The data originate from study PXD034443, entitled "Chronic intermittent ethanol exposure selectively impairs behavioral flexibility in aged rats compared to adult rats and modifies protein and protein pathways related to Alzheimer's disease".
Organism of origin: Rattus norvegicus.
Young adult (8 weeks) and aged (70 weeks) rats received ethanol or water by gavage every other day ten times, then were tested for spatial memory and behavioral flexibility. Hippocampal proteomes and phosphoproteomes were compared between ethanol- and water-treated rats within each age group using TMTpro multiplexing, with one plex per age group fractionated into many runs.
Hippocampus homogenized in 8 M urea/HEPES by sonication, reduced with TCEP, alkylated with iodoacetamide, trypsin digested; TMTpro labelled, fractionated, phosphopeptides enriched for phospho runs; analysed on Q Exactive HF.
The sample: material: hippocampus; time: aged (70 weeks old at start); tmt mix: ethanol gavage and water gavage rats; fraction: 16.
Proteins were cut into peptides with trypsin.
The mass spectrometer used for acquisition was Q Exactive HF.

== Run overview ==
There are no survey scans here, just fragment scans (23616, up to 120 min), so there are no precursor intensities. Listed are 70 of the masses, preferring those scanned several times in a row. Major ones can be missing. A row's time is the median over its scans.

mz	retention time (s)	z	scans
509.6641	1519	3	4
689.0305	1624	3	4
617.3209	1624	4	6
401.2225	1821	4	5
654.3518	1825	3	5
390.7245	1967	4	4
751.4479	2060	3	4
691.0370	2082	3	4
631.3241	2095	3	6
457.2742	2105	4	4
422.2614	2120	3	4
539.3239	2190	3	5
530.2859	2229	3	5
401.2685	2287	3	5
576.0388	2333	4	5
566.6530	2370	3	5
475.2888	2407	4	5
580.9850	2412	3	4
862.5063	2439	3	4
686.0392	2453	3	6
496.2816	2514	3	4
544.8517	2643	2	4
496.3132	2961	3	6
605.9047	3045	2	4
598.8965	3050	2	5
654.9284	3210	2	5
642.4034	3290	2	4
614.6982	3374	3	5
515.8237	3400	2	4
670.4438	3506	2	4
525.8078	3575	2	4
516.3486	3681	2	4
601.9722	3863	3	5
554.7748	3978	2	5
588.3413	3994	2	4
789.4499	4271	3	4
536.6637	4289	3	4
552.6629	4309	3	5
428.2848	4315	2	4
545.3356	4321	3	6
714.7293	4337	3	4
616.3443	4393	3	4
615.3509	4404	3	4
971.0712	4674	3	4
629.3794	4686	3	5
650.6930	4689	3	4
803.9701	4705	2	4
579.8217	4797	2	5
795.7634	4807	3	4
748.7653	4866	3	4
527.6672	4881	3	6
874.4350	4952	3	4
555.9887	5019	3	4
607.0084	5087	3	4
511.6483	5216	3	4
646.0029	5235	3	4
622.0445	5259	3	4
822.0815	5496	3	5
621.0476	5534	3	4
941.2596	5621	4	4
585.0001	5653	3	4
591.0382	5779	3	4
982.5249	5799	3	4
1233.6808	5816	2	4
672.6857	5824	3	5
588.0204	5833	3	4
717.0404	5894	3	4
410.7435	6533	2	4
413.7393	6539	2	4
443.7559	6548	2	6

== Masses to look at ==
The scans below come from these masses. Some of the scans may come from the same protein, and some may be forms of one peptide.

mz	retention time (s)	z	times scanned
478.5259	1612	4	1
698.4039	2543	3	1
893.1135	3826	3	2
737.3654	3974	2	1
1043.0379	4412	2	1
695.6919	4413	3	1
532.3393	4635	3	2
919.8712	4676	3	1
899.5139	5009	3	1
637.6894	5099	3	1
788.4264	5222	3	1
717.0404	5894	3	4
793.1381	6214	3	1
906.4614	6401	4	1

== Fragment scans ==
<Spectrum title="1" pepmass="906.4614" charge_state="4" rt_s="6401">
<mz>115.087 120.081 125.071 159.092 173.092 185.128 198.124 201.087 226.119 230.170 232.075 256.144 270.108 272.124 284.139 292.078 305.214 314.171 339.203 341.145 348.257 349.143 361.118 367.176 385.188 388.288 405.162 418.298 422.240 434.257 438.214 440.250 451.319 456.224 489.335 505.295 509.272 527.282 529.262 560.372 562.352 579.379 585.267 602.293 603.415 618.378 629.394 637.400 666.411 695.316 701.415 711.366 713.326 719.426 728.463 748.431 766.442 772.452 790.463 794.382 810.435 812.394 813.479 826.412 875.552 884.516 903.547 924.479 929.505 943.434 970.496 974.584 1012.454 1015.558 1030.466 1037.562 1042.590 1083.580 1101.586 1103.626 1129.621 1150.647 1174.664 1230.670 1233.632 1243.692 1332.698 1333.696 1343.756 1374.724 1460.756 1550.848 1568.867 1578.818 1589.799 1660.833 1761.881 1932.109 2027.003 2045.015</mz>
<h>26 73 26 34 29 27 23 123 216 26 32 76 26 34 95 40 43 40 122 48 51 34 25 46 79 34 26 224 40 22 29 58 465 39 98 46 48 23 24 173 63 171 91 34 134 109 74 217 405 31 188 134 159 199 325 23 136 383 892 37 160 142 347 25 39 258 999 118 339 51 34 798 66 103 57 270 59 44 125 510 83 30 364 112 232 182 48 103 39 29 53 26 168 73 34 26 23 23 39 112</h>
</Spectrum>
Annotation: 120.081: imm F | 159.092: imm W | 173.092: internal-TA | 185.128: internal-AL | 201.087: internal-AE | 232.075: internal-AC(+57.02) | 256.144: internal-PW-CO | 272.124: internal-AEA | 284.139: internal-PW | 292.078: internal-C(+57.02)M | 305.214: cleaved tag | 314.171: internal-IAE | 361.118: internal-EAC(+57.02) | 367.176: internal-PWT-H2O | 385.188: internal-PWT | 405.162: internal-C(+57.02)ML | 434.257: b1 | 451.319: y1 | 456.224: internal-PWTA | 505.295: b2 | 562.352: y2-NH3 | 579.379: y2 | 585.267: internal-PWTAE | 618.378: b3 | 666.411: y3 | 701.415: b4-H2O | 713.326: internal-PWTAEQ | 719.426: b4 | 772.452: b5-H2O | 790.463: b5 | 813.479: y4 | 875.552: a6 | 884.516: y5 | 903.547: b6 | 974.584: b7 | 1015.558: y6 | 1103.626: b8 | 1174.664: b9 | 1233.632: y8 | 1332.698: y9 | 1460.756: y10 | 1578.818: b12 | 1589.799: y11 | 1660.833: y12 | 1761.881: y13 | 2027.003: y15-H2O | 2045.015: y15
Candidates, best first:
* (+304.21)-EALTAIAEAC(+57.02)MLPWTAEQVMSMAFSQK(+304.21), probability 99%
Protein: Cytoskeleton-associated protein 5 (Ckap5, A0A8I6ALB1)

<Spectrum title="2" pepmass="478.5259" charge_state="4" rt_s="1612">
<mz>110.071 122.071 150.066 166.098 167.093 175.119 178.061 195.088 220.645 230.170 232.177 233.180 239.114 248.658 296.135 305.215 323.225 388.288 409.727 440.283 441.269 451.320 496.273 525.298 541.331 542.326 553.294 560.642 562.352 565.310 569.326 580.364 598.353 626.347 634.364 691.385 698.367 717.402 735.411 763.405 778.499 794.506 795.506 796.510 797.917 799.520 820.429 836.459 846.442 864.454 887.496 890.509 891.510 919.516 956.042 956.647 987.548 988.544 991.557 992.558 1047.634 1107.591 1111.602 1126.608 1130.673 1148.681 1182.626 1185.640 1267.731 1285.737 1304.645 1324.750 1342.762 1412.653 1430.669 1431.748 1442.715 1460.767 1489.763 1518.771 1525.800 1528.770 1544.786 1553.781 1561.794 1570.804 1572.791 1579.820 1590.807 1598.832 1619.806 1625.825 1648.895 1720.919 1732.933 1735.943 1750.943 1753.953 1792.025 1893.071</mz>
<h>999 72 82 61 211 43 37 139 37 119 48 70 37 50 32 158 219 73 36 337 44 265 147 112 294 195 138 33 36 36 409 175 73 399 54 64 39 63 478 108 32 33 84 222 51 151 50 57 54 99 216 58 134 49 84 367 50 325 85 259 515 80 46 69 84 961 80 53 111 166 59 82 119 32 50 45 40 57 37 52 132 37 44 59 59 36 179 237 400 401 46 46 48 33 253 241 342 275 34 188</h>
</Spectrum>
Annotation: none
Candidates, best first: none found

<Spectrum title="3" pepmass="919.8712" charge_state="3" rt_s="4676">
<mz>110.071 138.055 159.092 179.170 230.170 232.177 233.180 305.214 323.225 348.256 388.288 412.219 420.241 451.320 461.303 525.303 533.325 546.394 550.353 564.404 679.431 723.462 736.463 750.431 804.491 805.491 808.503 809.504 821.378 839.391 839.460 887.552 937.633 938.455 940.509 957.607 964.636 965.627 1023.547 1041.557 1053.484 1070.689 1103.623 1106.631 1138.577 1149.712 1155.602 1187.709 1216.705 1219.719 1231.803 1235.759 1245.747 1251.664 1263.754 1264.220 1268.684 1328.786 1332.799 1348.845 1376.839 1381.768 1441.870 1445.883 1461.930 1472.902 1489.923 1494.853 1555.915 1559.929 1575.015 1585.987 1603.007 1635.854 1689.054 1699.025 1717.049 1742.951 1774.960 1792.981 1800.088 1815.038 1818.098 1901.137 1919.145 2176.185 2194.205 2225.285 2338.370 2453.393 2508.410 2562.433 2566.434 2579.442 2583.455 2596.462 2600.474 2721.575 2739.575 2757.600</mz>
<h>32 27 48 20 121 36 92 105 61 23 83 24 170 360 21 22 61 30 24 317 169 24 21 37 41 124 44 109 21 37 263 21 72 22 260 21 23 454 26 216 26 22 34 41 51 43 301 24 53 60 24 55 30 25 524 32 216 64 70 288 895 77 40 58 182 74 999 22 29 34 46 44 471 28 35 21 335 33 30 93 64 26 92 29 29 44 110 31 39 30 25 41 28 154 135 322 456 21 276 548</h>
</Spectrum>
Annotation: 305.214: cleaved tag | 412.219: internal-PSNL | 420.241: b1 | 451.320: y1 | 525.303: internal-PSNLL | 533.325: b2 | 546.394: y2-H2O | 564.404: y2 | 679.431: y3 | 736.463: b8-H2O++ | 839.460: y4 | 937.633: a3 | 940.509: y5 | 965.627: b3 | 1023.547: y6-H2O | 1041.557: y6 | 1138.577: y7-NH3 | 1149.712: b5 | 1155.602: y7 | 1235.759: a6 | 1245.747: b6-H2O | 1251.664: y8-NH3 | 1263.754: b6 | 1268.684: y8 | 1348.845: a7 | 1376.839: b7 | 1381.768: y9 | 1461.930: a8 | 1472.902: b8-NH3 | 1489.923: b8 | 1494.853: y10 | 1575.015: a9 | 1585.987: b9-NH3 | 1603.007: b9 | 1689.054: a10 | 1699.025: b10-H2O | 1717.049: b10 | 1774.960: y13-H2O | 1792.981: y13 | 1800.088: b11-H2O | 1818.098: b11 | 1901.137: b12-H2O | 1919.145: b12 | 2176.185: b14-H2O | 2194.205: b14 | 2225.285: y14 | 2338.370: y15 | 2757.600: prec
Candidates, best first:
* (+304.21)-DLK(+304.21)PSNLLLNTTC(+57.02)DLK(+304.21), probability 90%
* (+304.21)-DLK(+304.21)PSNLLINTTC(+57.02)DLK(+304.21), probability 10%
Protein: Mitogen-activated protein kinase 1 (Mapk1, P63086) (or a close relative)

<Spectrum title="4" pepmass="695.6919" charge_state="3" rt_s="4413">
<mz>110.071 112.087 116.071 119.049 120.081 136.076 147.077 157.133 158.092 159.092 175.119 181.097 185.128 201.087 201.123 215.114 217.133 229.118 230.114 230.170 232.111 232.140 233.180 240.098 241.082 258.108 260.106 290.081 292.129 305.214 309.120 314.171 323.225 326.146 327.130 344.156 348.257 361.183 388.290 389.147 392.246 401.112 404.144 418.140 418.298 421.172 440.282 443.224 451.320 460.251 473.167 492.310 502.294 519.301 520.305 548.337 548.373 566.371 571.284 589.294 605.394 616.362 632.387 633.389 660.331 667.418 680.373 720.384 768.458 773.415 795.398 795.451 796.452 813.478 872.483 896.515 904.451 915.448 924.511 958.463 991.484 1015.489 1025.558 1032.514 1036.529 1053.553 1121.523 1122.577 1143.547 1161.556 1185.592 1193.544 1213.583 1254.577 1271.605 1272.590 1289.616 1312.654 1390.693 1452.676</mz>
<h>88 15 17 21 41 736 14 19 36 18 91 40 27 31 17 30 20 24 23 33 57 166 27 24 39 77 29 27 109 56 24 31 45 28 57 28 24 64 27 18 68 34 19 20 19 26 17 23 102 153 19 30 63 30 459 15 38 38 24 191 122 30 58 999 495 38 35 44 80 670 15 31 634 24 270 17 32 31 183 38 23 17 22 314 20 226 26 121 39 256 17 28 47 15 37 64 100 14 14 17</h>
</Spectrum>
Annotation: 112.087: imm R-NH3 | 136.076: imm Y | 157.133: internal-LA-CO | 158.092: y1-NH3 | 175.119: y1 | 181.097: y3++ | 185.128: internal-LA | 201.087: internal-AE | 201.123: internal-EV-CO | 215.114: y2-NH3 | 229.118: internal-EV | 230.114: internal-QE-CO | 232.111: internal-C(+57.02)V-CO | 232.140: y2 | 240.098: internal-QE-H2O | 258.108: internal-QE | 260.106: internal-C(+57.02)V | 290.081: internal-EC(+57.02) | 292.129: internal-YQ | 305.214: cleaved tag | 314.171: internal-LAE | 344.156: y3-NH3 | 361.183: y3 | 389.147: internal-EC(+57.02)V | 392.246: b1 | 418.140: internal-QEC(+57.02) | 421.172: internal-YQE | 443.224: y4-NH3 | 460.251: y4 | 492.310: a2 | 502.294: b2-H2O | 520.305: b2 | 571.284: y5-H2O | 589.294: y5 | 605.394: a3 | 616.362: b3-NH3 | 633.389: b3 | 660.331: y6 | 768.458: a4 | 773.415: y7 | 796.452: b4 | 872.483: y8 | 896.515: a5 | 924.511: b5 | 1015.489: y9-NH3 | 1025.558: a6 | 1032.514: y9 | 1036.529: b6-NH3 | 1053.553: b6 | 1143.547: y10-H2O | 1161.556: y10 | 1185.592: a7 | 1213.583: b7 | 1271.605: y11-H2O | 1272.590: y11-NH3 | 1289.616: y11 | 1312.654: b8 | 1452.676: y12
Candidates, best first:
* (+304.21)-SQLYQEC(+57.02)VLAEVEGR, probability 99%
Protein: Regulator of G-protein signaling 12 (Rgs12, O08774)

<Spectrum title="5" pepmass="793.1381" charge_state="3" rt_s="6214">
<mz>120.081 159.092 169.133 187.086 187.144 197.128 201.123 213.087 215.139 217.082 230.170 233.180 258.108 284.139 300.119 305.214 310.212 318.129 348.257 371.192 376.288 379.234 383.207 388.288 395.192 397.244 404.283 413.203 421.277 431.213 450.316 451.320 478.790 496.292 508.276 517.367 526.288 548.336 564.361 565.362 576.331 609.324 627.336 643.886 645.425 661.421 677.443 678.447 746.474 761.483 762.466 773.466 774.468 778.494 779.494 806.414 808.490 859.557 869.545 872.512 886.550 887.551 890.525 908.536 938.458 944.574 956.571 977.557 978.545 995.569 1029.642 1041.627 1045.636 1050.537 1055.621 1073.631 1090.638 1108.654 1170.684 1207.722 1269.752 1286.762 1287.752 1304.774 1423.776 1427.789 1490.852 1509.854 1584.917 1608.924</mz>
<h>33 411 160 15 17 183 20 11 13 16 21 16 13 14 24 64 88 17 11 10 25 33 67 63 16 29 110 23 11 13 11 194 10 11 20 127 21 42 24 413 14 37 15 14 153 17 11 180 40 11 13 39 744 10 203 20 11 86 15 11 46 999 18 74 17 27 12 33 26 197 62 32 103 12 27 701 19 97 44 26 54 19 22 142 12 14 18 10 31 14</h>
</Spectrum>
Annotation: 159.092: imm W | 169.133: internal-PV-CO | 187.144: internal-TL-CO | 197.128: internal-PV | 201.123: internal-LS | 215.139: internal-TL | 217.082: internal-SE | 258.108: internal-QE | 284.139: internal-WP | 300.119: internal-SET-H2O | 305.214: cleaved tag | 310.212: internal-PVL | 318.129: internal-SET | 371.192: internal-IQE | 376.288: a1 | 383.207: internal-WPV | 397.244: internal-PVLS | 404.283: b1 | 431.213: internal-LSET | 451.320: y1 | 496.292: internal-IWPV | 517.367: b2 | 526.288: internal-PVLSE | 548.336: y2-NH3 | 565.362: y2 | 627.336: internal-PVLSET | 643.886: y9-H2O++ | 645.425: b3 | 661.421: y3-NH3 | 678.447: y3 | 746.474: a4 | 761.483: y4-H2O | 762.466: y4-NH3 | 774.468: b4 | 779.494: y4 | 859.557: a5 | 869.545: b5-H2O | 887.551: b5 | 890.525: y5-H2O | 908.536: y5 | 977.557: y6-H2O | 978.545: y6-NH3 | 995.569: y6 | 1045.636: a6 | 1055.621: b6-H2O | 1073.631: b6 | 1090.638: y7-H2O | 1108.654: y7 | 1170.684: b7 | 1207.722: y8 | 1269.752: b8 | 1286.762: y9-H2O | 1287.752: y9-NH3 | 1304.774: y9 | 1490.852: y10
Candidates, best first:
* (+304.21)-VIQEIWPVLSETLNK(+304.21), probability 99%
Protein: Transportin 3 (Tnpo3, D4AAM0)

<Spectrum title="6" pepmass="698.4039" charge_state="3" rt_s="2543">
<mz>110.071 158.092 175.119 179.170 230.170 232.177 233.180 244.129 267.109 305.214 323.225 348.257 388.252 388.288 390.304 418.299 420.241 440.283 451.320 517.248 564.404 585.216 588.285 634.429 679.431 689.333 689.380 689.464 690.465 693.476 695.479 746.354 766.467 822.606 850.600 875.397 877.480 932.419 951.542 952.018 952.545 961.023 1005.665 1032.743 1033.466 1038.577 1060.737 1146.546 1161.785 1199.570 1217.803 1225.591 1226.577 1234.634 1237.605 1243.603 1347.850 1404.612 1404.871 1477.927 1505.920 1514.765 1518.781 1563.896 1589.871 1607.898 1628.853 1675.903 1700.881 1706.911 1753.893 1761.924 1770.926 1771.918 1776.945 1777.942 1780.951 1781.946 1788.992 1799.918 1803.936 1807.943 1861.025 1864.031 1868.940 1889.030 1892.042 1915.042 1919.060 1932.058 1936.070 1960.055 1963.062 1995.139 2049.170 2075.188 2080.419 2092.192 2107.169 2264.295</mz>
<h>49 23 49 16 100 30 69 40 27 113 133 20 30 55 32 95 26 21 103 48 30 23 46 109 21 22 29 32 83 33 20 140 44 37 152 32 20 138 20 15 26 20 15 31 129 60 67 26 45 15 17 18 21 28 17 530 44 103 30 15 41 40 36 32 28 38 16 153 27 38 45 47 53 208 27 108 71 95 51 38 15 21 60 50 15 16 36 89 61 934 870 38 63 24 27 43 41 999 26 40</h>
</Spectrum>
Annotation: 158.092: y1-NH3 | 175.119: y1 | 305.214: cleaved tag | 390.304: a1 | 418.299: b1 | 517.248: y7 | 588.285: y8 | 689.333: y9 | 746.354: y10 | 822.606: a2 | 850.600: b2 | 875.397: y11 | 932.419: y12 | 1032.743: a4 | 1033.466: y13 | 1060.737: b4 | 1146.546: y14 | 1161.785: b5 | 1225.591: y15-H2O | 1226.577: y15-NH3 | 1243.603: y15 | 1347.850: b7 | 1404.871: b8 | 1477.927: a9 | 1505.920: b9 | 1675.903: y16
Candidates, best first:
* (+304.21)-LK(+304.21)PLTGEGTAGGGGGGR, probability 99%
Protein: Growth/differentiation factor 11 (Gdf11, Q9Z217)

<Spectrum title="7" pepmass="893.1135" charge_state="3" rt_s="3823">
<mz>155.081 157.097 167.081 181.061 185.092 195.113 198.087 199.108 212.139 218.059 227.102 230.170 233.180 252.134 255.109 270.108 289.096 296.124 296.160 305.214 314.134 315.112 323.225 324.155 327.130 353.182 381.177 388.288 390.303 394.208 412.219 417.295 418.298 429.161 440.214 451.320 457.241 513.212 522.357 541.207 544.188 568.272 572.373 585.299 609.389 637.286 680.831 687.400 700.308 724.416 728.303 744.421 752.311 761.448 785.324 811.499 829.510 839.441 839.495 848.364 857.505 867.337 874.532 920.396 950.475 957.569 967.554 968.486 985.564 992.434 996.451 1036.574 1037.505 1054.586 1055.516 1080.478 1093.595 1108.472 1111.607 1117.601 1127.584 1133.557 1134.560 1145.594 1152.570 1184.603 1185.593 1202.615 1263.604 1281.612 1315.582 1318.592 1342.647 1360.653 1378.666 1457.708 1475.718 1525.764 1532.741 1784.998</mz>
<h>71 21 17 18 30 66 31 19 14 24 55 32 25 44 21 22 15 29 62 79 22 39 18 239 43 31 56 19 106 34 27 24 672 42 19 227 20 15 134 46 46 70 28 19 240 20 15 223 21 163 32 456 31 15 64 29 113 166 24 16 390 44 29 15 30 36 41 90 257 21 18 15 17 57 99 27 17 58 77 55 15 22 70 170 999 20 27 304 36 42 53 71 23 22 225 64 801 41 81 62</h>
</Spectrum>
Annotation: 155.081: internal-PG | 157.097: internal-PS-CO | 167.081: internal-PS-H2O | 185.092: internal-PS | 195.113: internal-PP | 199.108: internal-PE-CO | 218.059: internal-C(+57.02)G | 227.102: internal-PE | 252.134: internal-GPP | 270.108: internal-PGD | 289.096: internal-QC(+57.02) | 296.124: internal-EPS-H2O | 305.214: cleaved tag | 314.134: internal-EPS | 315.112: internal-C(+57.02)GP | 324.155: internal-PPE | 327.130: internal-PGDG | 381.177: internal-GPPE | 390.303: a1 | 418.298: b1 | 429.161: internal-PSED | 440.214: internal-PGDGL | 451.320: y1 | 522.357: y2 | 544.188: internal-PSEDD | 568.272: y8-NH3++ | 572.373: b3 | 609.389: y3 | 637.286: internal-PPEPSE | 680.831: y10-H2O++ | 687.400: b4 | 724.416: y4 | 744.421: b5 | 829.510: a6 | 839.441: y5 | 839.495: b6-H2O | 857.505: b6 | 950.475: y6-H2O | 957.569: a7 | 967.554: b7-H2O | 968.486: y6 | 985.564: b7 | 1037.505: y7-H2O | 1055.516: y7 | 1117.601: a8 | 1127.584: b8-H2O | 1134.560: y8-H2O | 1145.594: b8 | 1152.570: y8 | 1184.603: b9-H2O | 1185.593: b9-NH3 | 1202.615: b9 | 1263.604: y9-H2O | 1281.612: y9 | 1360.653: y10-H2O | 1378.666: y10 | 1457.708: y11-H2O | 1475.718: y11 | 1525.764: b12 | 1532.741: y12
Candidates, best first:
* (+304.21)-LPGDGLQC(+57.02)GPPEPSEDDSAK(+304.21), probability 99%
Protein: Leucine rich adaptor protein 1 (Lurap1, D4A8G3)

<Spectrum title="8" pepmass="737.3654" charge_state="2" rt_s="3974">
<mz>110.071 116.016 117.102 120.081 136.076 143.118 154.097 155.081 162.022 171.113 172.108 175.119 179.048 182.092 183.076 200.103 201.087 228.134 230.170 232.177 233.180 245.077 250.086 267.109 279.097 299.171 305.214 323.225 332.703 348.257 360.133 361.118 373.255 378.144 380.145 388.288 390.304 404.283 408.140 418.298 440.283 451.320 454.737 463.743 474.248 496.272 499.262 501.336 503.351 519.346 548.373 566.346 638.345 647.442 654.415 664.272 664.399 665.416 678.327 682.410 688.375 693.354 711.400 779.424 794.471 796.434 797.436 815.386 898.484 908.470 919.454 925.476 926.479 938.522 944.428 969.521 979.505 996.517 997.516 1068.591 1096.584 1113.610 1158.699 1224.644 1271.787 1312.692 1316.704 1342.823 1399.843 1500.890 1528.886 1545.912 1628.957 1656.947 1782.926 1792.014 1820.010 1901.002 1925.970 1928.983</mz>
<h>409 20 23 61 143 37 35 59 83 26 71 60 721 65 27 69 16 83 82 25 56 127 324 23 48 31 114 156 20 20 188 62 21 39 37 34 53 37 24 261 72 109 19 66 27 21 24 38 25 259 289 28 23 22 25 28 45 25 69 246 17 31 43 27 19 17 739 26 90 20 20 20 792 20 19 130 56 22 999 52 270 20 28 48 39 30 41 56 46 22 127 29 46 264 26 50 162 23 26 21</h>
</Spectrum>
Annotation: 136.076: imm Y | 143.118: internal-AV-CO | 171.113: internal-AV | 172.108: internal-QA-CO | 179.048: y1 | 183.076: internal-EA-H2O | 200.103: internal-QA | 201.087: internal-EA | 228.134: internal-VQ | 245.077: internal-DE | 250.086: y2 | 279.097: internal-YD | 299.171: internal-AVQ | 305.214: cleaved tag | 360.133: y3-H2O | 361.118: y3-NH3 | 378.144: y3 | 380.145: internal-TYD | 390.304: a1 | 408.140: internal-YDE | 418.298: b1 | 501.336: b2-H2O | 519.346: b2 | 654.415: a3 | 664.399: b3-H2O | 682.410: b3 | 779.424: b4-H2O | 797.436: b4 | 898.484: a5 | 908.470: b5-H2O | 926.479: b5 | 969.521: a6 | 979.505: b6-H2O | 997.516: b6 | 1068.591: a7 | 1096.584: b7 | 1224.644: b8
Candidates, best first:
* (+304.21)-LTYDEAVQAC(+57.02), probability 99%
Protein: Hyaluronan and proteoglycan link protein 1 (Hapln1, P03994)

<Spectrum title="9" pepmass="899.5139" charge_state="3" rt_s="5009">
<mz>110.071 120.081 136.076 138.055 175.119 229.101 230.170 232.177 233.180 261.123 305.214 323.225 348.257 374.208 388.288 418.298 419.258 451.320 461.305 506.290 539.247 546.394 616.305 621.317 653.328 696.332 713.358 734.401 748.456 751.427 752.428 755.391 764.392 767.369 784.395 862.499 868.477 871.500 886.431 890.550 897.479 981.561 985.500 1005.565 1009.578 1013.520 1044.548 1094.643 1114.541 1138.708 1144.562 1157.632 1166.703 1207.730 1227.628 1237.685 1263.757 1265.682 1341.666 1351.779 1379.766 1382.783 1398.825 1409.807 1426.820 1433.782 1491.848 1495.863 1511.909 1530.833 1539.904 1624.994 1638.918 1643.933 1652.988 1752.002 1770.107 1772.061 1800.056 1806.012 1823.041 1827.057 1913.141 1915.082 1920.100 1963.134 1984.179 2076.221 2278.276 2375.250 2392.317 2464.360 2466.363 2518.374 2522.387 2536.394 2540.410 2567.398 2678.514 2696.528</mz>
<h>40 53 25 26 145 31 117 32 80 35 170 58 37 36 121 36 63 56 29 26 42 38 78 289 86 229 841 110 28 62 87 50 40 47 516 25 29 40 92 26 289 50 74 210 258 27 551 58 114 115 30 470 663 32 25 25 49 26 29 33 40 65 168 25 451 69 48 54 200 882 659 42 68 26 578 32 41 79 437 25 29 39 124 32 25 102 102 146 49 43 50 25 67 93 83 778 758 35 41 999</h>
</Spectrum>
Annotation: 120.081: imm F | 136.076: imm Y | 175.119: y1 | 261.123: internal-PY | 305.214: cleaved tag | 374.208: internal-PYI | 419.258: b1 | 506.290: b2 | 539.247: internal-PPSQE | 546.394: internal-LK(+304.21) | 616.305: y5 | 621.317: b3 | 696.332: y6-NH3 | 713.358: y6 | 734.401: b4 | 748.456: internal-SDLK(+304.21) | 767.369: y7-NH3 | 784.395: y7 | 897.479: y8 | 1044.548: y9 | 1138.708: a5 | 1157.632: y10 | 1166.703: b5 | 1263.757: b6 | 1398.825: a7 | 1426.820: b7 | 1433.782: y12 | 1511.909: a8 | 1530.833: y13 | 1539.904: b8 | 1624.994: a9 | 1652.988: b9 | 1772.061: a10 | 1800.056: b10 | 1913.141: b11 | 1963.134: y14 | 1984.179: b12 | 2076.221: y15 | 2278.276: y17 | 2696.528: prec
Candidates, best first:
* (+304.21)-NSDLK(+304.21)PYIIFIAPPSQER, probability 99%
Protein: Protein PALS1 (Pals1, B4F7E7)

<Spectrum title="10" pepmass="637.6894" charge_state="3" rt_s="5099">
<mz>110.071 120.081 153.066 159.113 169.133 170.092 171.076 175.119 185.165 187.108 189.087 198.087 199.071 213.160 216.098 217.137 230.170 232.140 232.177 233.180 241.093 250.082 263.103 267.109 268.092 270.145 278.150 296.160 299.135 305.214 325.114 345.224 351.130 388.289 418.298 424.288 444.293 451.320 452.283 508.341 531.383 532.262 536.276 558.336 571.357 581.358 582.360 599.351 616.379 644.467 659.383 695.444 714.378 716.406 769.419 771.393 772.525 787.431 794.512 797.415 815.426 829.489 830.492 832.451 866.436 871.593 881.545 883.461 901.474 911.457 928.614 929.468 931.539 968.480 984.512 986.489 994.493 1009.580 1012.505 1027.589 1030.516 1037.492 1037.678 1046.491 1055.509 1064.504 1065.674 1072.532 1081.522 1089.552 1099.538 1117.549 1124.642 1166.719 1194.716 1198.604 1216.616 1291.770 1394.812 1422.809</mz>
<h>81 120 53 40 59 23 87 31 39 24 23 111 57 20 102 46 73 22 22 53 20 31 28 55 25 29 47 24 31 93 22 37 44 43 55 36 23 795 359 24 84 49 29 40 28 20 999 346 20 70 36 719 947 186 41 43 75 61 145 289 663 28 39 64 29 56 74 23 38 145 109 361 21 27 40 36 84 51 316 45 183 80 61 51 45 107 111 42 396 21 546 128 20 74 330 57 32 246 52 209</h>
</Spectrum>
Annotation: 120.081: imm F | 159.113: internal-SV-CO | 171.076: internal-TS-H2O | 185.165: internal-VL-CO | 187.108: internal-SV | 189.087: internal-TS | 198.087: internal-TN-H2O | 213.160: internal-VL | 216.098: internal-TN | 263.103: internal-FD | 305.214: cleaved tag | 424.288: a1 | 451.320: y1 | 452.283: b1 | 571.357: a2 | 582.360: y2 | 599.351: b2 | 695.444: y3 | 714.378: b3 | 787.431: a4 | 794.512: y4 | 797.415: b4-H2O | 815.426: b4 | 881.545: y5 | 901.474: a5 | 911.457: b5-H2O | 929.468: b5 | 1012.505: b6-H2O | 1030.516: b6 | 1089.552: a7 | 1099.538: b7-H2O | 1117.549: b7 | 1198.604: b8-H2O | 1216.616: b8
Candidates, best first:
* (+304.21)-FFDTNTSVLMK(+304.21), probability 99%
Protein: Cytoskeleton-associated protein 5 (Ckap5, A0A8I6ALB1)

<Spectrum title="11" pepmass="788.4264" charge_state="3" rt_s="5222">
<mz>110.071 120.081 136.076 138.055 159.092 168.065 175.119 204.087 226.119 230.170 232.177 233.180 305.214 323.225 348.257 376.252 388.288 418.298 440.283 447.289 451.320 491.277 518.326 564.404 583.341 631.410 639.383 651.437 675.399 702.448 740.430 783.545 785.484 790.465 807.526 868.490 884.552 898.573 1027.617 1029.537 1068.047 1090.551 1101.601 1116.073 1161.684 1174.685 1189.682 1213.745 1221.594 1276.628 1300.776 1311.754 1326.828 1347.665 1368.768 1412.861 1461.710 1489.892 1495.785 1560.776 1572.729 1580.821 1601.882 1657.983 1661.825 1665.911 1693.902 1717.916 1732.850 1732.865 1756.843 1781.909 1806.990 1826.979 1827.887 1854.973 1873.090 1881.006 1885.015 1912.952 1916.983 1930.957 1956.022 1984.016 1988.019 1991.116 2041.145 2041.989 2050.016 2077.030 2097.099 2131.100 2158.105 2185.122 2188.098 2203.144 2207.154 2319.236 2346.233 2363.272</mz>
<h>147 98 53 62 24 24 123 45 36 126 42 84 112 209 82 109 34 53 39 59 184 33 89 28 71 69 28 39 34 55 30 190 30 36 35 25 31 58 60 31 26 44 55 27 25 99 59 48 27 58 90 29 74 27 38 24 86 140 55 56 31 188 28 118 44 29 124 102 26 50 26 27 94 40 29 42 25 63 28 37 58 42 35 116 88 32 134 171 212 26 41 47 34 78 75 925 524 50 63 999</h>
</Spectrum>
Annotation: 159.092: imm W | 305.214: cleaved tag | 348.257: a1 | 376.252: b1 | 447.289: b2 | 451.320: y1 | 518.326: b3 | 631.410: b4 | 639.383: y3 | 702.448: b5 | 740.430: y4 | 785.484: b6-H2O | 868.490: y5 | 884.552: b7-H2O | 1090.551: y7 | 1276.628: y8 | 1347.665: y9 | 1461.710: y10 | 1495.785: b12 | 1560.776: y11 | 1661.825: y12 | 1732.865: y13 | 1781.909: b15 | 1912.952: b16 | 1916.983: y15 | 1988.019: y16 | 2363.272: prec
Candidates, best first:
* (+304.21)-AAALATVNAWAEQTGMK(+304.21) with a sodium ion in place of a proton (+21.982 Da) (unlocalised), probability 90%
Protein: Cytoskeleton-associated protein 5 (Ckap5, A0A8I6ALB1)

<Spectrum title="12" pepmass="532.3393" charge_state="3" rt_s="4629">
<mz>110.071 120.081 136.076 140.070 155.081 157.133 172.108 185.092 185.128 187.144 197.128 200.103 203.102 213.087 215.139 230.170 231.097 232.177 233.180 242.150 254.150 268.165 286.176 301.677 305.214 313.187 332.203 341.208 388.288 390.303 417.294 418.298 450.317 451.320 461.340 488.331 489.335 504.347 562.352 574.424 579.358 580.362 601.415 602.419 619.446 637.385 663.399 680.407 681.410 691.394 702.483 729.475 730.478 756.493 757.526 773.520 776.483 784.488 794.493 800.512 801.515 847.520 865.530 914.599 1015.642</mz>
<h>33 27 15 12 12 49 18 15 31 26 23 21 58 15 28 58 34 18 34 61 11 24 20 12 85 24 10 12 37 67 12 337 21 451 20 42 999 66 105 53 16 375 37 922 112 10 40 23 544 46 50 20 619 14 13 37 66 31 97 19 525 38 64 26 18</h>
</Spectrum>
Annotation: 157.133: internal-AL-CO | 172.108: internal-QA-CO | 185.128: internal-AL | 187.144: internal-LT-CO | 197.128: internal-LT-H2O | 200.103: internal-QA | 203.102: internal-TE-CO | 213.087: internal-TE-H2O | 215.139: internal-LT | 231.097: internal-TE | 242.150: internal-LQ | 268.165: internal-ALT-H2O | 286.176: internal-ALT | 305.214: cleaved tag | 313.187: internal-ALQ | 332.203: y3-H2O++ | 341.208: y3++ | 390.303: a1 | 418.298: b1 | 451.320: y1 | 461.340: a2 | 489.335: b2 | 562.352: y2-H2O | 574.424: a3 | 580.362: y2 | 602.419: b3 | 663.399: y3-H2O | 681.410: y3 | 702.483: a4 | 730.478: b4 | 773.520: a5 | 776.483: y4-H2O | 784.488: b5-NH3 | 794.493: y4 | 801.515: b5 | 847.520: y5-H2O | 865.530: y5 | 914.599: b6 | 1015.642: b7
Candidates, best first:
* (+304.21)-LALQALTEK(+304.21), probability 99%
Protein: Cytoskeleton-associated protein 4 (Ckap4, D3ZH41)

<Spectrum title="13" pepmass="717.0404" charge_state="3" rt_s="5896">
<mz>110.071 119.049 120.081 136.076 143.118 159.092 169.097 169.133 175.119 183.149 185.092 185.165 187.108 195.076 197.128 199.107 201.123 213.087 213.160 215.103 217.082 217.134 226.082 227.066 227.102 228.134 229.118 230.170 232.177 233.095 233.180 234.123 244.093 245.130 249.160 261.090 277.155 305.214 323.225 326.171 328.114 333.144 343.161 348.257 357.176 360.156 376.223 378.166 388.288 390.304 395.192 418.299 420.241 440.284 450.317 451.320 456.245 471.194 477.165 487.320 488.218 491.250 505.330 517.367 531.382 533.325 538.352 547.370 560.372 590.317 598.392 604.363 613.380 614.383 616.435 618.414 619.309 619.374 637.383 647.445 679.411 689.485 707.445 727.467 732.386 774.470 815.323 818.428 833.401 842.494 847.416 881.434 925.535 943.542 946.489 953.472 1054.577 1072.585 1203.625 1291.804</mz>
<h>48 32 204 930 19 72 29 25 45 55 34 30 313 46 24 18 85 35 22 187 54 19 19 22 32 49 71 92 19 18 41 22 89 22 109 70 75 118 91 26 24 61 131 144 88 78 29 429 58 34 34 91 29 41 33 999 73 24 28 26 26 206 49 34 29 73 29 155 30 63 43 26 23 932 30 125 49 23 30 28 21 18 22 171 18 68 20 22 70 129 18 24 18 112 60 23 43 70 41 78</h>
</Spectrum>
Annotation: 136.076: imm Y | 185.165: internal-IV-CO | 187.108: a2 | 201.123: internal-DL-CO | 213.160: internal-IV | 215.103: b2 | 217.082: internal-TD | 228.134: internal-VQ | 229.118: internal-DL | 233.095: internal-ME-CO | 244.093: internal-QD | 245.130: internal-LM | 249.160: internal-YI-CO | 261.090: internal-ME | 277.155: internal-YI | 305.214: cleaved tag | 343.161: internal-VQD | 357.176: internal-QDL | 360.156: b3-H2O | 376.223: internal-VYI | 378.166: b3 | 451.320: y1 | 456.245: internal-IVQD | 477.165: internal-METD | 488.218: internal-QDLM | 491.250: b4 | 590.317: b5 | 614.383: y2 | 727.467: y3 | 833.401: b7 | 842.494: y4 | 925.535: y5-H2O | 943.542: y5 | 946.489: b8 | 1054.577: y6-H2O | 1072.585: y6 | 1203.625: y7
Candidates, best first:
* DVYIVQDLMETDLYK(+304.21), probability 99%
Protein: Mitogen-activated protein kinase 1 (Mapk1, P63086) (or a close relative)

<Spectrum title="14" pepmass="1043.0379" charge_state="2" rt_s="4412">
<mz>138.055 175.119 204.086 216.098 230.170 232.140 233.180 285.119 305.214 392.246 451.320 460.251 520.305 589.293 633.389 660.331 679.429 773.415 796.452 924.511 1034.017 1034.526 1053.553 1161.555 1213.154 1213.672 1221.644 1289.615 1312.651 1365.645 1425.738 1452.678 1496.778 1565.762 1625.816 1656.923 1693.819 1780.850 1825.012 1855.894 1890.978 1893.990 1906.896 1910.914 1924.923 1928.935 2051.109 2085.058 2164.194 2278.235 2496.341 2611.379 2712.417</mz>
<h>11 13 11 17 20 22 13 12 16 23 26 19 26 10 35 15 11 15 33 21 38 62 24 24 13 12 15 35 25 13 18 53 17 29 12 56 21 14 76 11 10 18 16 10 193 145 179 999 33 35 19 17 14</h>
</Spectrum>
The same neutral mass as scan 4, at another charge and at about the same time. The peaks in common include that scan's y2, y4, y5, y6, y7, y10, y11 and y12.
Annotation: 175.119: y1 | 232.140: y2 | 305.214: cleaved tag | 392.246: b1 | 460.251: y4 | 520.305: b2 | 589.293: y5 | 633.389: b3 | 660.331: y6 | 773.415: y7 | 796.452: b4 | 924.511: b5 | 1034.526: prec-NH3++ | 1053.553: b6 | 1161.555: y10 | 1289.615: y11 | 1312.651: b8 | 1425.738: b9 | 1452.678: y12 | 1496.778: b10 | 1565.762: y13 | 1625.816: b11 | 1693.819: y14 | 2085.058: prec
Candidates, best first:
* (+304.21)-SQLYQEC(+57.02)VLAEVEGR, probability 99%
Protein: Regulator of G-protein signaling 12 (Rgs12, O08774)

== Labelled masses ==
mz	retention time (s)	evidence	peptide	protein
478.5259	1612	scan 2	no label	-
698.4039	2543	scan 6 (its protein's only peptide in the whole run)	(+304.21)-LK(+304.21)PLTGEGTAGGGGGGR	Gdf11 (rests on one peptide)
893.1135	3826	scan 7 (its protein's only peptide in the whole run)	(+304.21)-LPGDGLQC(+57.02)GPPEPSEDDSAK(+304.21)	Lurap1 (rests on one peptide)
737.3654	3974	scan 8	(+304.21)-LTYDEAVQAC(+57.02)	Hapln1
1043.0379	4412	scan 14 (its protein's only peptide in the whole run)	(+304.21)-SQLYQEC(+57.02)VLAEVEGR	Rgs12 (rests on one peptide)
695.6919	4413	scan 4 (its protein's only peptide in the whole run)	(+304.21)-SQLYQEC(+57.02)VLAEVEGR	Rgs12 (rests on one peptide)
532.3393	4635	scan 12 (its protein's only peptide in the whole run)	(+304.21)-LALQALTEK(+304.21)	Ckap4 (rests on one peptide)
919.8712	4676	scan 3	(+304.21)-DLK(+304.21)PSNLLLNTTC(+57.02)DLK(+304.21)	Mapk1 (or a close relative)
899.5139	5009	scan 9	(+304.21)-NSDLK(+304.21)PYIIFIAPPSQER	Pals1
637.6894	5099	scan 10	(+304.21)-FFDTNTSVLMK(+304.21)	Ckap5
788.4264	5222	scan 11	(+304.21)-AAALATVNAWAEQTGMK(+304.21) and a sodium ion in place of a proton (+21.982 Da), position not fixed by the fragments	Ckap5
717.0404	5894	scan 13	DVYIVQDLMETDLYK(+304.21)	Mapk1 (or a close relative)
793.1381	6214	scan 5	(+304.21)-VIQEIWPVLSETLNK(+304.21)	Tnpo3
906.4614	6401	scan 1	(+304.21)-EALTAIAEAC(+57.02)MLPWTAEQVMSMAFSQK(+304.21)	Ckap5

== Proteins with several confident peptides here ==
- Scans 1, 10 and 11: 3 peptides of Cytoskeleton-associated protein 5 (Ckap5, A0A8I6ALB1). These scans cover residues 701-727, 959-975 and 1253-1263 of its 2040 residues.
- Scans 3 and 13: 2 peptides of Mitogen-activated protein kinase 1 (Mapk1, P63086). These scans cover residues 98-112 and 147-162 of its 358 residues. Each could also come from a close relative.